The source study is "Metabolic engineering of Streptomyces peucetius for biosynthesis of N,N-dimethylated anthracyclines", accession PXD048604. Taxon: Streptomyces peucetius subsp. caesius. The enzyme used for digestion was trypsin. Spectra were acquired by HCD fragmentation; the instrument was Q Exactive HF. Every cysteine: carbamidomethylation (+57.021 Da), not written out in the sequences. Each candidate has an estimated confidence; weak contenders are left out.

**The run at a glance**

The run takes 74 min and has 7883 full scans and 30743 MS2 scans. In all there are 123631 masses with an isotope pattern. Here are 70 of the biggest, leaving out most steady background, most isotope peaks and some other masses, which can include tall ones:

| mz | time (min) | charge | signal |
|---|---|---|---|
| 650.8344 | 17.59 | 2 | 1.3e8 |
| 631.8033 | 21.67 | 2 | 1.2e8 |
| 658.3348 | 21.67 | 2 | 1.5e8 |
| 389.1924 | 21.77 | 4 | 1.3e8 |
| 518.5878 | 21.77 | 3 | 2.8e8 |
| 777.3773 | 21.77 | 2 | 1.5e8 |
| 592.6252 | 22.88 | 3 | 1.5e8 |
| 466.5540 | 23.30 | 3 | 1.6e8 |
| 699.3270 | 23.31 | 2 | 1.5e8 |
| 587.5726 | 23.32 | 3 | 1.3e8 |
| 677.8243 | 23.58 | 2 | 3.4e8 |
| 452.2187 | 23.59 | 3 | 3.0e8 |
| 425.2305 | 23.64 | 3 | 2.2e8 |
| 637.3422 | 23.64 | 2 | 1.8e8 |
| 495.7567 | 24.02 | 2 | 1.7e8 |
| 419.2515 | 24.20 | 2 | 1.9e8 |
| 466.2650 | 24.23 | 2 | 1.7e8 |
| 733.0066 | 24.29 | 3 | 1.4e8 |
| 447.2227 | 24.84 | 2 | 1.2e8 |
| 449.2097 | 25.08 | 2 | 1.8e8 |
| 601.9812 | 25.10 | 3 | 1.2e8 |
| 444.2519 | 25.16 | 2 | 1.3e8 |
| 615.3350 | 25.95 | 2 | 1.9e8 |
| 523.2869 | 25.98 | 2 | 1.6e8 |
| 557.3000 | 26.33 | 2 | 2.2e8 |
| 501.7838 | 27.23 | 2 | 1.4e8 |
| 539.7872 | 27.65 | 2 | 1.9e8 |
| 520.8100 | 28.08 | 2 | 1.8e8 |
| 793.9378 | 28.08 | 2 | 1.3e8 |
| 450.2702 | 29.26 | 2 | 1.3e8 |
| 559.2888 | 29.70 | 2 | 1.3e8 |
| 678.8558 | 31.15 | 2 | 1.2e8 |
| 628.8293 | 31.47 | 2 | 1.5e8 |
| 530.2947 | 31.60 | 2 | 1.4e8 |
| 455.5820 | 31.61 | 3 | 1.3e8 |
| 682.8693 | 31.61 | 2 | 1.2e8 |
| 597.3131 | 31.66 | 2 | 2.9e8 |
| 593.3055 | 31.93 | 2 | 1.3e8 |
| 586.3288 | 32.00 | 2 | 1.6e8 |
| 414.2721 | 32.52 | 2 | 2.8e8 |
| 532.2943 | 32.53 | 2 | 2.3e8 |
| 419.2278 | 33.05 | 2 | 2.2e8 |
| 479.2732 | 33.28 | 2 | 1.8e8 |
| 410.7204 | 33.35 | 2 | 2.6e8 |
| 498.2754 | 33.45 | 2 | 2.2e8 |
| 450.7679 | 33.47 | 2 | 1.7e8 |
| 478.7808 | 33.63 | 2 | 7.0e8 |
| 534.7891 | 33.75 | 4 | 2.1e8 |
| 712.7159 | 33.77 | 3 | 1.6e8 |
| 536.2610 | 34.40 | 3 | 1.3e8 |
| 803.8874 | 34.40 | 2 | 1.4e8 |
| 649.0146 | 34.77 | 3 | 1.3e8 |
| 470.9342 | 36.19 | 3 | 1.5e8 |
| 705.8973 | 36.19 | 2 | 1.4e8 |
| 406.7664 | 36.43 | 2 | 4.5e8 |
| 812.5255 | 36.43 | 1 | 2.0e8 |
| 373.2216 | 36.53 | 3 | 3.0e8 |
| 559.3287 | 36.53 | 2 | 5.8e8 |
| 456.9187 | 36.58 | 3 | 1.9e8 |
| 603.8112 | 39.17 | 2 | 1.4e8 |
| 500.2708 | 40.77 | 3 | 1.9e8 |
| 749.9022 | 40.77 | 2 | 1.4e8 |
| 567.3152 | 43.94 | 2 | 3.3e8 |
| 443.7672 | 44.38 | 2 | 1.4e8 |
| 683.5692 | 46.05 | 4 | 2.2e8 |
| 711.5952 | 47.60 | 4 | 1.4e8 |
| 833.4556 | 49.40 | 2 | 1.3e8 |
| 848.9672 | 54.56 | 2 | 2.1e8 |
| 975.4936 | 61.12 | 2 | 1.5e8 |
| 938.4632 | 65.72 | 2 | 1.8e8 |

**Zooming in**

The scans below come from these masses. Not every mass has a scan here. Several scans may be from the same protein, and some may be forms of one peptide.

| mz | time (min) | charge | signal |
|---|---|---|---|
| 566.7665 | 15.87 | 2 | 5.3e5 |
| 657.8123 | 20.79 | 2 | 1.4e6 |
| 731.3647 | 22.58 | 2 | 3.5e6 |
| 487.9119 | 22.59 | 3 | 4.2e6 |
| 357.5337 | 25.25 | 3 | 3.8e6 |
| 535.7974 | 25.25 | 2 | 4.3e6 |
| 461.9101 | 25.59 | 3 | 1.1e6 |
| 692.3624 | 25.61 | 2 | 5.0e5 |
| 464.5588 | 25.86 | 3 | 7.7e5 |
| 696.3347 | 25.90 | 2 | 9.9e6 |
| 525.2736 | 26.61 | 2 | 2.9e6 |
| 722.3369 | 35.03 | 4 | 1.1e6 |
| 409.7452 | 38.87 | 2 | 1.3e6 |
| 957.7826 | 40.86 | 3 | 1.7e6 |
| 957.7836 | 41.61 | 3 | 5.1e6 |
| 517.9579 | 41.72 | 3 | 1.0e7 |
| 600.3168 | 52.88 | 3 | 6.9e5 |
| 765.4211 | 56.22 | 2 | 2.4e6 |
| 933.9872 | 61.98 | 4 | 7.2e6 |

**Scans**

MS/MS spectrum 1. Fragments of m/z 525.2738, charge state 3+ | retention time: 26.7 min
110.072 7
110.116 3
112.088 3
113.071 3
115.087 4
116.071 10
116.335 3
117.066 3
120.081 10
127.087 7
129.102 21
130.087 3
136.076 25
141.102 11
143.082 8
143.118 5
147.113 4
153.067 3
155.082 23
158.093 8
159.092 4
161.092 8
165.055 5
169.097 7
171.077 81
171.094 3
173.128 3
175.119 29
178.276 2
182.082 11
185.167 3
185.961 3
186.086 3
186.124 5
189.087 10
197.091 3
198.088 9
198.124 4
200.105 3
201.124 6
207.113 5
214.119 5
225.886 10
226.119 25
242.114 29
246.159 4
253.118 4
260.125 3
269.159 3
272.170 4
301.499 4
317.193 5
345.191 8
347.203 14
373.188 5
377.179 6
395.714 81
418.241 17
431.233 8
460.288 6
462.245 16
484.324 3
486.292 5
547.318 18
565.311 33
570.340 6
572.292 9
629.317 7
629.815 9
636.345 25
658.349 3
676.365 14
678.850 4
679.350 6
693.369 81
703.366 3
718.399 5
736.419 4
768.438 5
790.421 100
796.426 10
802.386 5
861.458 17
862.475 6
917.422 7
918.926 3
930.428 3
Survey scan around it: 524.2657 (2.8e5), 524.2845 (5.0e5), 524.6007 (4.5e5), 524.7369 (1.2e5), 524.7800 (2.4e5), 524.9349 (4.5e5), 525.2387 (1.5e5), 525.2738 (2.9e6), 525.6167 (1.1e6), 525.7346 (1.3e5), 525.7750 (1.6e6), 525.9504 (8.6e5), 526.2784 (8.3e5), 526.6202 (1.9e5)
Fragment annotation: none
Top candidate: no peptide assigned

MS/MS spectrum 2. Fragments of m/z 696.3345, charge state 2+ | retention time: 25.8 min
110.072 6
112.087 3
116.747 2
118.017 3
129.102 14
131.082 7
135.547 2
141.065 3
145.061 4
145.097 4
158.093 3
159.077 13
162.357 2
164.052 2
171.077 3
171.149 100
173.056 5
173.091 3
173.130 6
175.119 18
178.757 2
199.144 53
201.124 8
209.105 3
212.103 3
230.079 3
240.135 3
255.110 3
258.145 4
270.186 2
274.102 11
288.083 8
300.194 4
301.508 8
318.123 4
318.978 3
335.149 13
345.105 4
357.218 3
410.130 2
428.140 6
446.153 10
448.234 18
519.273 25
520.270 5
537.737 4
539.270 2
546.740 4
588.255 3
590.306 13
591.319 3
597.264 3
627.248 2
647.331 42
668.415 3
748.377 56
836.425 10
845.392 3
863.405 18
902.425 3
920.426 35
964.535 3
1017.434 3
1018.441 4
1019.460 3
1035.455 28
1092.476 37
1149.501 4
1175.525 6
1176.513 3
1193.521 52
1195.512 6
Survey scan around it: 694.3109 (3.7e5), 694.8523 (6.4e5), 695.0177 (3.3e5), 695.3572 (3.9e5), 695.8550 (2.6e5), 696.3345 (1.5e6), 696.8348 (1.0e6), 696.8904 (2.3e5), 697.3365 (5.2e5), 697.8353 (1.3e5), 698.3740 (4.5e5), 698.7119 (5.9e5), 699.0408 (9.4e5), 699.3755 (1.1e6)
Fragment annotation:
112.087	immonium R-NH3
131.082	internal TG-CO
141.065	internal TG-H2O
145.061	internal GD-CO
158.093	y1-NH3
159.077	internal TG
171.149	a2
173.056	internal GD
173.130	internal VT-CO
175.119	y1
199.144	b2
201.124	internal VT
230.079	internal GDG
240.135	internal VTG-H2O
258.145	internal VTG
274.102	internal TGD
288.083	internal DGD
300.194	b3
318.123	y2-NH3
335.149	y2
345.105	internal GDGD
357.218	b4
448.234	y3
519.273	y4
537.737	y11-H2O++
546.740	y11++
588.255	y12-H2O++
590.306	y5
597.264	y12++
647.331	y6
748.377	y7
845.392	y8-H2O
863.405	y8
902.425	y9-H2O
920.426	y9
1017.434	y10-H2O
1035.455	y10
1092.476	y11
1175.525	y12-H2O
1193.521	y12
Top candidate: VVTGDGDTGAALCR
Posterior probability: 99%
Lower-ranked matches: none in contention

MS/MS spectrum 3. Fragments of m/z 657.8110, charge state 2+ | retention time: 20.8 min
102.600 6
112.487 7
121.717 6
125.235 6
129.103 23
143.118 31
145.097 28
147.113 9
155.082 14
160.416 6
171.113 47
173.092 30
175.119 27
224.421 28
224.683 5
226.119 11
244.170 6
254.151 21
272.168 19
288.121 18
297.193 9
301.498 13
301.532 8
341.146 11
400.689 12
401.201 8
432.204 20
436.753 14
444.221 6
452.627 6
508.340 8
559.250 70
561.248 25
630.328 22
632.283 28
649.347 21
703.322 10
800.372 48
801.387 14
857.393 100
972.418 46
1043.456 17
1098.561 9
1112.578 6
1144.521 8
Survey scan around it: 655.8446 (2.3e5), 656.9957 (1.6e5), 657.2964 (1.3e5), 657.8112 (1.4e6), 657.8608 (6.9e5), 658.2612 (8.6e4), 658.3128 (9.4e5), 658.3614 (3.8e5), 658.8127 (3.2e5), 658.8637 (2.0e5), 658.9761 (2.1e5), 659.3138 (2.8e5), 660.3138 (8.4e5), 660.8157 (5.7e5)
Fragment annotation:
143.118	a2
145.097	internal AT-CO
155.082	internal GP
171.113	b2
173.092	internal AT
175.119	y1
226.119	internal GPA
254.151	b3-H2O
288.121	internal TAD
341.146	internal ADGP
400.689	y7++
432.204	y3
561.248	y4
632.283	y5
703.322	y6
800.372	y7
857.393	y8
972.418	y9
1043.456	b11
Top candidate: VATADGPAAECPR
Posterior probability: 99%
Lower-ranked matches: none in contention

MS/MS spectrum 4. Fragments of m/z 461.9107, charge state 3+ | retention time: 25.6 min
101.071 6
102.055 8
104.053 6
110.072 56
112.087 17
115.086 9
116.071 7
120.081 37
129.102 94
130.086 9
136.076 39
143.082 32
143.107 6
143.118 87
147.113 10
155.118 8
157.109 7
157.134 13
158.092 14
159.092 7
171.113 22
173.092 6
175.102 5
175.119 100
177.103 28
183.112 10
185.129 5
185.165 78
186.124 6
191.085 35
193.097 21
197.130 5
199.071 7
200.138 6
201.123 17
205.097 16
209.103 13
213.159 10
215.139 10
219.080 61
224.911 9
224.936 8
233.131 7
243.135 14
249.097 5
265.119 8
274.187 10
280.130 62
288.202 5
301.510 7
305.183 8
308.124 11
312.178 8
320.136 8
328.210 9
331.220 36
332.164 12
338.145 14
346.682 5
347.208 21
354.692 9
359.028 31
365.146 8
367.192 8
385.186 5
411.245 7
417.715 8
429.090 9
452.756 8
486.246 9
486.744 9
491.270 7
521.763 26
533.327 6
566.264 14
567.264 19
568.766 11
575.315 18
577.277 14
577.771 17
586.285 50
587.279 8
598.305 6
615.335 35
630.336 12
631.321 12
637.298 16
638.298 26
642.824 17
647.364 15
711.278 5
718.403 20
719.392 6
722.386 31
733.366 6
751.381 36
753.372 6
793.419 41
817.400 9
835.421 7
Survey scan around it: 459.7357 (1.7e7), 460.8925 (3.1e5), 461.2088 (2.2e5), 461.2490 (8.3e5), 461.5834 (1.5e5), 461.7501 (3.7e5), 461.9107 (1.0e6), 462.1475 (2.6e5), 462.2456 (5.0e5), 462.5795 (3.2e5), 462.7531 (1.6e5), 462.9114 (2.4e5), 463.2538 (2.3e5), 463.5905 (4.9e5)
Fragment annotation:
102.055	immonium E
110.072	immonium H
112.087	immonium R-NH3
157.109	y1-H2O
158.092	y1-NH3
159.092	immonium W
175.119	y1
185.165	a2
213.159	b2
320.136	internal EAH-H2O
331.220	y2
338.145	internal EAH
417.715	y6++
486.246	y7++
486.744	y7++ isotope
521.763	y8++
577.277	y9-H2O++
577.771	y9-NH3++
586.285	y9++
630.336	y5-H2O
631.321	y5-NH3
642.824	y10++
817.400	y6-NH3
Top candidate: VIEAHWTTDRR
Posterior probability: 99%
Lower-ranked matches: none in contention

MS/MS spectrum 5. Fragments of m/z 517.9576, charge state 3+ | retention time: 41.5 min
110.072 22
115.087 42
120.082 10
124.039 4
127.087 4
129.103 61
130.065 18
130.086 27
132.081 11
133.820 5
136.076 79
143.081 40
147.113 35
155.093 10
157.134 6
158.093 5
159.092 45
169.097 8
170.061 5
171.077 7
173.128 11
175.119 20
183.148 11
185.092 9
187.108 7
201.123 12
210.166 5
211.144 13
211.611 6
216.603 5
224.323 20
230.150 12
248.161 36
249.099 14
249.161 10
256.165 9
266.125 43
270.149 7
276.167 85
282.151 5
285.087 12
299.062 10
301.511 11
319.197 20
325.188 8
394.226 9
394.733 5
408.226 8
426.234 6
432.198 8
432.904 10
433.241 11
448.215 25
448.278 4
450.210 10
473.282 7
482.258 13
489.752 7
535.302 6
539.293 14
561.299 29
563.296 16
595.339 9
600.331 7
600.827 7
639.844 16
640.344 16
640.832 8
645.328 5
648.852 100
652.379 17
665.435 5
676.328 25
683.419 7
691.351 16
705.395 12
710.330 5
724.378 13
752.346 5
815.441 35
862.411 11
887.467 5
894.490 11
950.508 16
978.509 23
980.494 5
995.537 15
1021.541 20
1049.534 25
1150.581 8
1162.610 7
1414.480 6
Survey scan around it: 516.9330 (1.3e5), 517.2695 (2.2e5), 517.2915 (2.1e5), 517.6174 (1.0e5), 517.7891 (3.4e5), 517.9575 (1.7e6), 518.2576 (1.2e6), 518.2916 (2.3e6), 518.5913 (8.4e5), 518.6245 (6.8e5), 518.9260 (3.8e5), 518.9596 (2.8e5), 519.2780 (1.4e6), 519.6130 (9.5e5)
Fragment annotation:
115.087	a2
129.103	y1-H2O
130.086	y1-NH3
136.076	immonium Y
143.081	b2
147.113	y1
230.150	y2-H2O
248.161	y2
256.165	b3
319.197	y3
432.904	y11+++
433.241	y11+++ isotope
482.258	y4
539.293	internal PGRVE
563.296	y9-NH3++
600.331	y10++
600.827	y10++ isotope
639.844	y11-H2O++
640.344	y11-NH3++
645.328	y5
648.852	y11++
652.379	internal PGRVEL
705.395	y12++
Top candidate: AALPGRVELYYATK
Posterior probability: 99%
Lower-ranked matches: none in contention

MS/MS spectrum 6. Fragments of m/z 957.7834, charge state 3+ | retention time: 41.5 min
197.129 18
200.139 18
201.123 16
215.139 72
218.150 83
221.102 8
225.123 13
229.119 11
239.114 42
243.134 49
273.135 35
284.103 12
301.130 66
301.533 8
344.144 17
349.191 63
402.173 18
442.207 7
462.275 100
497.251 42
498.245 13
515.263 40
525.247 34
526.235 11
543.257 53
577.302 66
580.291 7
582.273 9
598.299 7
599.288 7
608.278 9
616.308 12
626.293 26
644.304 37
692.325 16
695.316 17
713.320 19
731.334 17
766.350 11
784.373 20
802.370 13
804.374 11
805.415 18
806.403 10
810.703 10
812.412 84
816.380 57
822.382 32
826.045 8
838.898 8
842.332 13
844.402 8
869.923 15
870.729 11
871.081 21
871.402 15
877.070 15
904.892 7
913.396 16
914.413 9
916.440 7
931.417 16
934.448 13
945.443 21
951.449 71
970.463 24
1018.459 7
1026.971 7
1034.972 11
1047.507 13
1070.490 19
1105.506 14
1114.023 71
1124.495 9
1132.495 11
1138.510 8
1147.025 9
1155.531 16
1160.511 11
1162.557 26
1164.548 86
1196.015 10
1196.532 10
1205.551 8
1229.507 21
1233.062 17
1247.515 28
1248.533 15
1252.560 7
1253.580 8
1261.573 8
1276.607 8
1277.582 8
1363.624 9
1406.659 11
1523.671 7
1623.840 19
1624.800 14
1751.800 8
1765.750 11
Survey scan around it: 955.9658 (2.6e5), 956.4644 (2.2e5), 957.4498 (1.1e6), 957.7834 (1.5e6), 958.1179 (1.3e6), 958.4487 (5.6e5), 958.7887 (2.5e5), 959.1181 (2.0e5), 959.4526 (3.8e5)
Fragment annotation:
200.139	y2-H2O
201.123	y2-NH3
215.139	a2
218.150	y2
221.102	internal HT-H2O
225.123	b2-H2O
229.119	internal ID
239.114	internal HT
243.134	b2
273.135	internal YH-CO
301.130	internal YH
344.144	internal IDD
349.191	y3
462.275	y4
515.263	a4
525.247	b4-H2O
543.257	b4
577.302	y5
580.291	y10-NH3++
616.308	a5
626.293	b5-H2O
644.304	b5
692.325	y6
713.320	b6-H2O
731.334	b6
784.373	b7-H2O
802.370	b7
804.374	b14++
805.415	y7
812.412	y14++
822.382	y22+++
869.923	y15++
904.892	b16++
913.396	b8-H2O
916.440	y8-H2O
931.417	b8
934.448	y8
951.449	precursor-H2O+++
970.463	y17++
1018.459	b9
1034.972	y18++
1070.490	y19++
1105.506	y20-NH3++
1114.023	y20++
1132.495	b10
1138.510	b20-H2O++
1155.531	y21-H2O++
1164.548	y21++
1196.015	b21-H2O++
1196.532	b21-NH3++
1229.507	b11-H2O
1233.062	y22++
1247.515	b11
1252.560	b22-H2O++
1261.573	b22++
1623.840	y14
Top candidate: ELYHTSAESNN(+0.98)GRFSNKEIDDLMAK as its M+1 isotope
Posterior probability: 90%
Lower-ranked matches: none in contention

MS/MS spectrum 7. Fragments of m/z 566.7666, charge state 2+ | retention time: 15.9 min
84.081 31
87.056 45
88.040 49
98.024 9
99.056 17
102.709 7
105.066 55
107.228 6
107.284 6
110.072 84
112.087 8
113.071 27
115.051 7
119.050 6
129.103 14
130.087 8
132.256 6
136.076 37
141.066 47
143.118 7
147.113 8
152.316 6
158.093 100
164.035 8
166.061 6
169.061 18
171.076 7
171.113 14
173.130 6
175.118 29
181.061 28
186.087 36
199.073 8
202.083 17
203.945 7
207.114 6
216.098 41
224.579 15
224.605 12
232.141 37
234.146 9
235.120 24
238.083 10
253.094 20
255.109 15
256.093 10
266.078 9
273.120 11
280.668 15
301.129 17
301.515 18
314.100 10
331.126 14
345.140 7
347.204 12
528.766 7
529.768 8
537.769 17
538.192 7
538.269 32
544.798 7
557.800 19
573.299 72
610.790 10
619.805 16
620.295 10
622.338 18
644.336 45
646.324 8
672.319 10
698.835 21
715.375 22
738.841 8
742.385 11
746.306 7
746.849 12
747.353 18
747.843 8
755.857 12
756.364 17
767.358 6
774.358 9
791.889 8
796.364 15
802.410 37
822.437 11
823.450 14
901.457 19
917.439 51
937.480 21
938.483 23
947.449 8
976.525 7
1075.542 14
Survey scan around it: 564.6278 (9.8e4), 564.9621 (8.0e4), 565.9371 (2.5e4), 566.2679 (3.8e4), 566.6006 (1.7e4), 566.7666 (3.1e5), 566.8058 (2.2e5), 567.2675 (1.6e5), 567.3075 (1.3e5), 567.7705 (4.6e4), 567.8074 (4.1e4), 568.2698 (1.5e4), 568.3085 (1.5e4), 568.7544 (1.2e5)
Fragment annotation:
88.040	immonium D
112.087	immonium R-NH3
158.093	y1-NH3
175.118	y1
199.073	b2-NH3
216.098	b2
314.100	b3-NH3
331.126	b3
345.140	internal DSAA
347.204	y3
573.299	y5
644.336	y6
715.375	y7
802.410	y8
917.439	y9
Top candidate: SQDSAAPETAR
Posterior probability: 99%
Lower-ranked matches: none in contention

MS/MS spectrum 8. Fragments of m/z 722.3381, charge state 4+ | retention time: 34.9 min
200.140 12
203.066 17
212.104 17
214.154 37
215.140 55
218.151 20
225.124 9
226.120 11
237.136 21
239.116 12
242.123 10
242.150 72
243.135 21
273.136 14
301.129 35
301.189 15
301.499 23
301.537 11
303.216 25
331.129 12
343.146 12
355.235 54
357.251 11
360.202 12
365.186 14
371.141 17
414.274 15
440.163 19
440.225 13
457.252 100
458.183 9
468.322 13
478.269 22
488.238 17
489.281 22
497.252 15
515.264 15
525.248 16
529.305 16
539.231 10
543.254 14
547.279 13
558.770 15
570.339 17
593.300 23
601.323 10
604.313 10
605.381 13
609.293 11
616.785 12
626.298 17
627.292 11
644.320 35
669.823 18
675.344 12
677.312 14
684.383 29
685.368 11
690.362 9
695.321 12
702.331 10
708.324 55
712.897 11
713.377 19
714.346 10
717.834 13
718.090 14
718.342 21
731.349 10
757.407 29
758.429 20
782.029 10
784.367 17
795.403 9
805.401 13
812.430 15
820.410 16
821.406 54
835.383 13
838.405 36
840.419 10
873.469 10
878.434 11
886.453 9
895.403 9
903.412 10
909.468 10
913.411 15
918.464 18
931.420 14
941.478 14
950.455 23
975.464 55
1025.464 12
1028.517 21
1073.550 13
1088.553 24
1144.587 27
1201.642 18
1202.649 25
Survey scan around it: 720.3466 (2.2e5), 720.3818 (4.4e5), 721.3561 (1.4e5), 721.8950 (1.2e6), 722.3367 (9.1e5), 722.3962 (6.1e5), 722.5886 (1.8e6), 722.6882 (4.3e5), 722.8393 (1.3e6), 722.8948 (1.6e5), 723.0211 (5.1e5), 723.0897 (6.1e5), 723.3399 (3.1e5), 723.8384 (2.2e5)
Fragment annotation:
200.140	y2-H2O
215.140	a2
218.151	y2
225.124	b2-H2O
243.135	b2
301.189	y3-CH4SO
331.129	internal ESN
365.186	y3
414.274	y4-CH4SO
478.269	y4
515.264	a4
525.248	b4-H2O
543.254	b4
547.279	y14+++
593.300	y5
626.298	b5-H2O
708.324	y6
717.834	precursor-H2O++++
718.090	precursor-NH3++++
718.342	precursor-NH3++++ isotope
731.349	b6
757.407	y7-CH4SO
782.029	y21+++
784.367	b7-H2O
820.410	y14++
821.406	y7
886.453	y8-CH4SO
913.411	b8-H2O
931.420	b8
950.455	y8
Top candidate: ELYHTSAESNN(+0.98)GRFSNKEIDDLM(+15.99)AK
Posterior probability: 75%
Lower-ranked matches: ELYHTSAESN(+0.98)NGRFSNKEIDDLM(+15.99)AK (confidence 5%)

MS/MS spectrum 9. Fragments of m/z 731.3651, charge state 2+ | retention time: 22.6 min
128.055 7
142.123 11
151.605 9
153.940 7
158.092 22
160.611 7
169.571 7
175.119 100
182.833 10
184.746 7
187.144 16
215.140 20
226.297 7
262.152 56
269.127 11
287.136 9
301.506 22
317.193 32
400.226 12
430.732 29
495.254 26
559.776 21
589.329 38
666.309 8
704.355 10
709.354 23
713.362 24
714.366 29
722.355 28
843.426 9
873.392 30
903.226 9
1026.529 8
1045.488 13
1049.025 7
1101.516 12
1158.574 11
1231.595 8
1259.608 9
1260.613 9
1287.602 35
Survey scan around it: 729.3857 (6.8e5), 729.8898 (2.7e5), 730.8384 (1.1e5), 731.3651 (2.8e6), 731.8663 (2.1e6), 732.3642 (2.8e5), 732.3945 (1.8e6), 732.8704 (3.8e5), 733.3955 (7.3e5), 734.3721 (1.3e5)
Fragment annotation:
158.092	y1-NH3
175.119	y1
187.144	a2
215.140	b2
287.136	y2-NH3
400.226	y3-NH3
430.732	y7++
495.254	y8++
559.776	y9++
589.329	y5
666.309	y11-NH3++
704.355	y6
722.355	precursor-H2O++
843.426	y7-NH3
873.392	b7
1045.488	b9
1101.516	y9-NH3
1158.574	b10
1259.608	a11
1260.613	a11 isotope
1287.602	b11
Top candidate: ITEEERDATLER
Posterior probability: 99%
Lower-ranked matches: none in contention

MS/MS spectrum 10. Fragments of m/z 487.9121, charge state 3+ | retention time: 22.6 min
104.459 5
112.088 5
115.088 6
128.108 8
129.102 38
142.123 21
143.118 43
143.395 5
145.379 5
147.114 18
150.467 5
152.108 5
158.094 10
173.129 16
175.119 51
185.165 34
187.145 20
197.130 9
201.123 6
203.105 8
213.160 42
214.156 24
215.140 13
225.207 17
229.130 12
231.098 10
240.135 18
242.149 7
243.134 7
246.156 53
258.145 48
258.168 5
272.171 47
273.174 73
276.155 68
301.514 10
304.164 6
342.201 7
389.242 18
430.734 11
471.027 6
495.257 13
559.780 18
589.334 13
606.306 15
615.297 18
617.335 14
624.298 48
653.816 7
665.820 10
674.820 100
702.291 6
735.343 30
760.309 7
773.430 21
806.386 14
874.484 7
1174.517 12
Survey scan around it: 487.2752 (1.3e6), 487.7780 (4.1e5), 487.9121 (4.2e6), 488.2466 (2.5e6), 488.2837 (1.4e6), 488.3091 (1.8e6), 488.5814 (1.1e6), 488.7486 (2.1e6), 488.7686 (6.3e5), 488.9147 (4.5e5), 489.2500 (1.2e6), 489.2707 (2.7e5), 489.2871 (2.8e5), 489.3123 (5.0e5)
Same neutral mass as scan 9, at another charge and at about the same time. The peaks in common include that scan's b2, y1, y5, y7++, y8++ and y9++.
Fragment annotation:
112.088	immonium R-NH3
158.094	y1-NH3
175.119	y1
187.145	a2
197.130	b2-H2O
215.140	b2
304.164	y2
430.734	y7++
495.257	y8++
559.780	y9++
589.334	y5
615.297	y10-H2O++
624.298	y10++
665.820	y11-H2O++
674.820	y11++
Top candidate: ITEEERDATLER
Posterior probability: 99%
Lower-ranked matches: none in contention

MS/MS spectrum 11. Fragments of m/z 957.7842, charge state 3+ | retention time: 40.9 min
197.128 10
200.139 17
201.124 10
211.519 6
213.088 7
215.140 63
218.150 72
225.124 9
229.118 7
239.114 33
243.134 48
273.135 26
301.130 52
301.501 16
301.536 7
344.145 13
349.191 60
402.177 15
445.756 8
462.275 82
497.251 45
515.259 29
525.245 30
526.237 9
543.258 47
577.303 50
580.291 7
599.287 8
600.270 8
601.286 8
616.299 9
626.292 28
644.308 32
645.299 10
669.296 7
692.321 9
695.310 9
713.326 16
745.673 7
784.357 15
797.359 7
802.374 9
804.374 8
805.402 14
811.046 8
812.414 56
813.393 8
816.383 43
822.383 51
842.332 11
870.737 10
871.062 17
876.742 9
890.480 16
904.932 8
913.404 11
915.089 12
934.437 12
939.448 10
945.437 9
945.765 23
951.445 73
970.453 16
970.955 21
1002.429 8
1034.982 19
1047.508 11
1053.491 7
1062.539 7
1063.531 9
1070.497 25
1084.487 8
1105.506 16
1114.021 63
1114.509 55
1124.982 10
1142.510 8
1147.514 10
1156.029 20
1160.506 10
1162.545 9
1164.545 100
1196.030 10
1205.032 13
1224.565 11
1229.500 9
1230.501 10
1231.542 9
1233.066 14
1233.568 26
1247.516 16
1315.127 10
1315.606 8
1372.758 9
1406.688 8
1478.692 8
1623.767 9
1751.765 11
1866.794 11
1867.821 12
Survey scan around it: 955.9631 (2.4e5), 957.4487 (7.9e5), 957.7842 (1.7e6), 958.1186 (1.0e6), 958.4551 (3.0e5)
Fragment annotation:
200.139	y2-H2O
201.124	y2-NH3
215.140	a2
218.150	y2
225.124	b2-H2O
229.118	internal ID
239.114	internal HT
243.134	b2
273.135	internal YH-CO
301.130	internal YH
344.145	internal IDD
349.191	y3
402.177	internal YHT
462.275	y4
515.259	a4
525.245	b4-H2O
543.258	b4
577.303	y5
580.291	y10-NH3++
626.292	b5-H2O
644.308	b5
692.321	y6
713.326	b6-H2O
784.357	b7-H2O
802.374	b7
805.402	y7
812.414	y14++
822.383	y22+++
876.742	y23+++
913.404	b8-H2O
951.445	precursor-H2O+++
970.453	y17++
970.955	y17++ isotope
1034.982	y18++
1062.539	y9
1070.497	y19++
1105.506	y20-NH3++
1114.021	y20++
1147.514	b20++
1156.029	y21-NH3++
1164.545	y21++
1196.030	b21-H2O++
1205.032	b21++
1224.565	y22-NH3++
1229.500	b11-H2O
1230.501	b11-NH3
1233.066	y22++
1233.568	y22++ isotope
1247.516	b11
Top candidate: ELYHTSAESNN(+0.98)GRFSNKEIDDLMAK as its M+1 isotope
Posterior probability: 90%
Lower-ranked matches: none in contention

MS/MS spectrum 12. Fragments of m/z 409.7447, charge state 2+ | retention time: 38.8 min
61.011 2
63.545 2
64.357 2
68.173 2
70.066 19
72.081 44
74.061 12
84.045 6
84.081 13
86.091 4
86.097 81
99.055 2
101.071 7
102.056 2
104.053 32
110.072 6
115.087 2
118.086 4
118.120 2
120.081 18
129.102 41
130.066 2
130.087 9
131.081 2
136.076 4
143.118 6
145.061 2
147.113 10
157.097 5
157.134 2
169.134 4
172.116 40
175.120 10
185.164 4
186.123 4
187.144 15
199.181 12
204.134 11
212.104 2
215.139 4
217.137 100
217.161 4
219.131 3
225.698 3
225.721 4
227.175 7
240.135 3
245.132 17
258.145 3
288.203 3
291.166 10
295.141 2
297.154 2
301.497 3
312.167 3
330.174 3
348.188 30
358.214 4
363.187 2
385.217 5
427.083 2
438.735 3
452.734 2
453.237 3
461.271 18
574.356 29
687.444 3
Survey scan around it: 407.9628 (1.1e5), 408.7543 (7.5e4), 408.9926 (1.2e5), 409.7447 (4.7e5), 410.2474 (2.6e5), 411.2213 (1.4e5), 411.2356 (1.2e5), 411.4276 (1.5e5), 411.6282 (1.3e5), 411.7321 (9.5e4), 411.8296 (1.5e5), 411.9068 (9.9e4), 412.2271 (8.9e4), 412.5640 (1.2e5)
Fragment annotation:
84.081	immonium K-NH3
86.097	immonium L/I
104.053	immonium M
129.102	y1-H2O
130.087	y1-NH3
145.061	internal GS
147.113	y1
186.123	y2-H2O
199.181	internal IL-CO
204.134	y2
217.137	a2
227.175	internal IL
240.135	internal LGS-H2O
245.132	b2
258.145	internal LGS
291.166	y3
330.174	y4-H2O
348.188	y4
358.214	b3
461.271	y5
574.356	y6
687.444	y7
Top candidate: MILLGSGK
Posterior probability: 99%
Lower-ranked matches: none in contention

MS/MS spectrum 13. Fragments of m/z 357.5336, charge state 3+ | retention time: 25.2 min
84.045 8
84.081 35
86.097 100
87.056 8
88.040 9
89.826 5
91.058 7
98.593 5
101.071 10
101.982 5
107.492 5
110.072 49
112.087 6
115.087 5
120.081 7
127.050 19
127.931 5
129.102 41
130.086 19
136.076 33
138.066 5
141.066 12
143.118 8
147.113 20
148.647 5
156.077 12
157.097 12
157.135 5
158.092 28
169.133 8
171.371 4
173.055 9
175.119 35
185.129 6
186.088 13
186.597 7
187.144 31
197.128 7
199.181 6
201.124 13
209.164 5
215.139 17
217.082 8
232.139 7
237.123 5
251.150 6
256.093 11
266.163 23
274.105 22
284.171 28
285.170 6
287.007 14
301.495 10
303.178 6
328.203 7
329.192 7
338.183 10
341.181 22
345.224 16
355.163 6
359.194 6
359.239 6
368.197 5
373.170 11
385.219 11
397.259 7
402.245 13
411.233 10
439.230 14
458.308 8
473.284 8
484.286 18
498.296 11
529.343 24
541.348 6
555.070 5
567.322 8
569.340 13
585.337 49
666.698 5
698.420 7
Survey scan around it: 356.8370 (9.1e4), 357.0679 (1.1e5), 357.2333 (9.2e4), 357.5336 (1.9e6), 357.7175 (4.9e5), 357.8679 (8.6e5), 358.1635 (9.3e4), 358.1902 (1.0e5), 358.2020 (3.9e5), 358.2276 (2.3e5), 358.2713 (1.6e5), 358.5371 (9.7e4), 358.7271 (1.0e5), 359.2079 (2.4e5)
Fragment annotation:
84.081	immonium K-NH3
86.097	immonium L/I
88.040	immonium D
110.072	immonium H
129.102	a2
130.086	y1-NH3
147.113	y1
157.097	b2
256.093	internal GDT-H2O
266.163	y2-H2O
274.105	internal GDT
284.171	y2
338.183	internal SLH
355.163	b4-H2O
373.170	b4
397.259	y3
439.230	internal TSLH
484.286	y4
567.322	y5-H2O
585.337	y5
698.420	y6
Top candidate: VGDTITSLHK
Posterior probability: 99%
Lower-ranked matches: none in contention

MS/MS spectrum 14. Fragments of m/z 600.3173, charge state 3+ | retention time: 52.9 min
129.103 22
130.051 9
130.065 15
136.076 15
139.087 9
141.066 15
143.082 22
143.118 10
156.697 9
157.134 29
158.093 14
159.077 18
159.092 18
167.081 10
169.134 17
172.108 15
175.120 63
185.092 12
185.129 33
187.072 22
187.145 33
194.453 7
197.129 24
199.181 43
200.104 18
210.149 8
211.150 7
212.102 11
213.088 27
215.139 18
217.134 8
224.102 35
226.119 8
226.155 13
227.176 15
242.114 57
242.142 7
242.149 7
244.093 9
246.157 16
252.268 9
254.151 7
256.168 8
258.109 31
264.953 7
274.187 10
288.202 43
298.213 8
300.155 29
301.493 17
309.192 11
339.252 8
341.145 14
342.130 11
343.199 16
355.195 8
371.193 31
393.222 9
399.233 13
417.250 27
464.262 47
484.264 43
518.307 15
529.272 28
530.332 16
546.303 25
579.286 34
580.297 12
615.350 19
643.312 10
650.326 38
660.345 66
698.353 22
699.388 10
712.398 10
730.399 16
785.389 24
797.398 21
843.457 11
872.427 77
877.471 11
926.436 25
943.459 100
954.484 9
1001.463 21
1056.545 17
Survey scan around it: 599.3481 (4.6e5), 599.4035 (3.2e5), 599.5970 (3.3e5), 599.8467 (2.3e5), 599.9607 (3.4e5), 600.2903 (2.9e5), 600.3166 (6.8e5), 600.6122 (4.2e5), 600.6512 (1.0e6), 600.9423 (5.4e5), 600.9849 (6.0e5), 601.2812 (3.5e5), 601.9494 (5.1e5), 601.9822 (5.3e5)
Fragment annotation:
141.066	b2-H2O
158.093	y1-NH3
159.077	b2
175.120	y1
242.114	b3-H2O
246.157	y2
256.168	internal AIA
258.109	internal ADA
298.213	internal LLA
300.155	internal LAD
343.199	internal AIAS
355.195	b4-H2O
371.193	internal LADA
484.264	y4
698.353	y6
785.389	y7
872.427	y8
926.436	y9-NH3
943.459	y9
1056.545	y10
Top candidate: GTTLLADAIASSVDTHAR
Posterior probability: 99%
Lower-ranked matches: none in contention
Likely co-fragmented peptide: RFLENPDEFADAFAR, charge 3, m/z 599.96; its peaks: y3 393.222, y4 464.262, b4 546.303, y5 579.286, y6 650.326, b5 660.345, y7 797.398

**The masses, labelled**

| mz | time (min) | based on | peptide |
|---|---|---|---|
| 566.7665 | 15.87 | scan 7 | SQDSAAPETAR |
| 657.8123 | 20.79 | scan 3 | VATADGPAAECPR |
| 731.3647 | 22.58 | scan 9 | ITEEERDATLER |
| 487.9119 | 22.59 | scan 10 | ITEEERDATLER |
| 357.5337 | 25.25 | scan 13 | VGDTITSLHK |
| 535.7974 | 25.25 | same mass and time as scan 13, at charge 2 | VGDTITSLHK |
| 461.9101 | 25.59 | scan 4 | VIEAHWTTDRR |
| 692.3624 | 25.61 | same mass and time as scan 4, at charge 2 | VIEAHWTTDRR |
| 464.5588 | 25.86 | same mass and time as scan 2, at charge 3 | VVTGDGDTGAALCR |
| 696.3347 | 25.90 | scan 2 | VVTGDGDTGAALCR |
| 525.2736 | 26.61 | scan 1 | no label |
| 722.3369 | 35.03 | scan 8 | ELYHTSAESNN(+0.98)GRFSNKEIDDLM(+15.99)AK (uncertain) |
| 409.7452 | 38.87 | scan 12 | MILLGSGK |
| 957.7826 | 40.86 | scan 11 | ELYHTSAESNN(+0.98)GRFSNKEIDDLMAK as its M+1 isotope |
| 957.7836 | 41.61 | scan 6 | ELYHTSAESNN(+0.98)GRFSNKEIDDLMAK as its M+1 isotope |
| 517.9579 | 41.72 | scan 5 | AALPGRVELYYATK |
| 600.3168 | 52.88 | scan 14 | GTTLLADAIASSVDTHAR |
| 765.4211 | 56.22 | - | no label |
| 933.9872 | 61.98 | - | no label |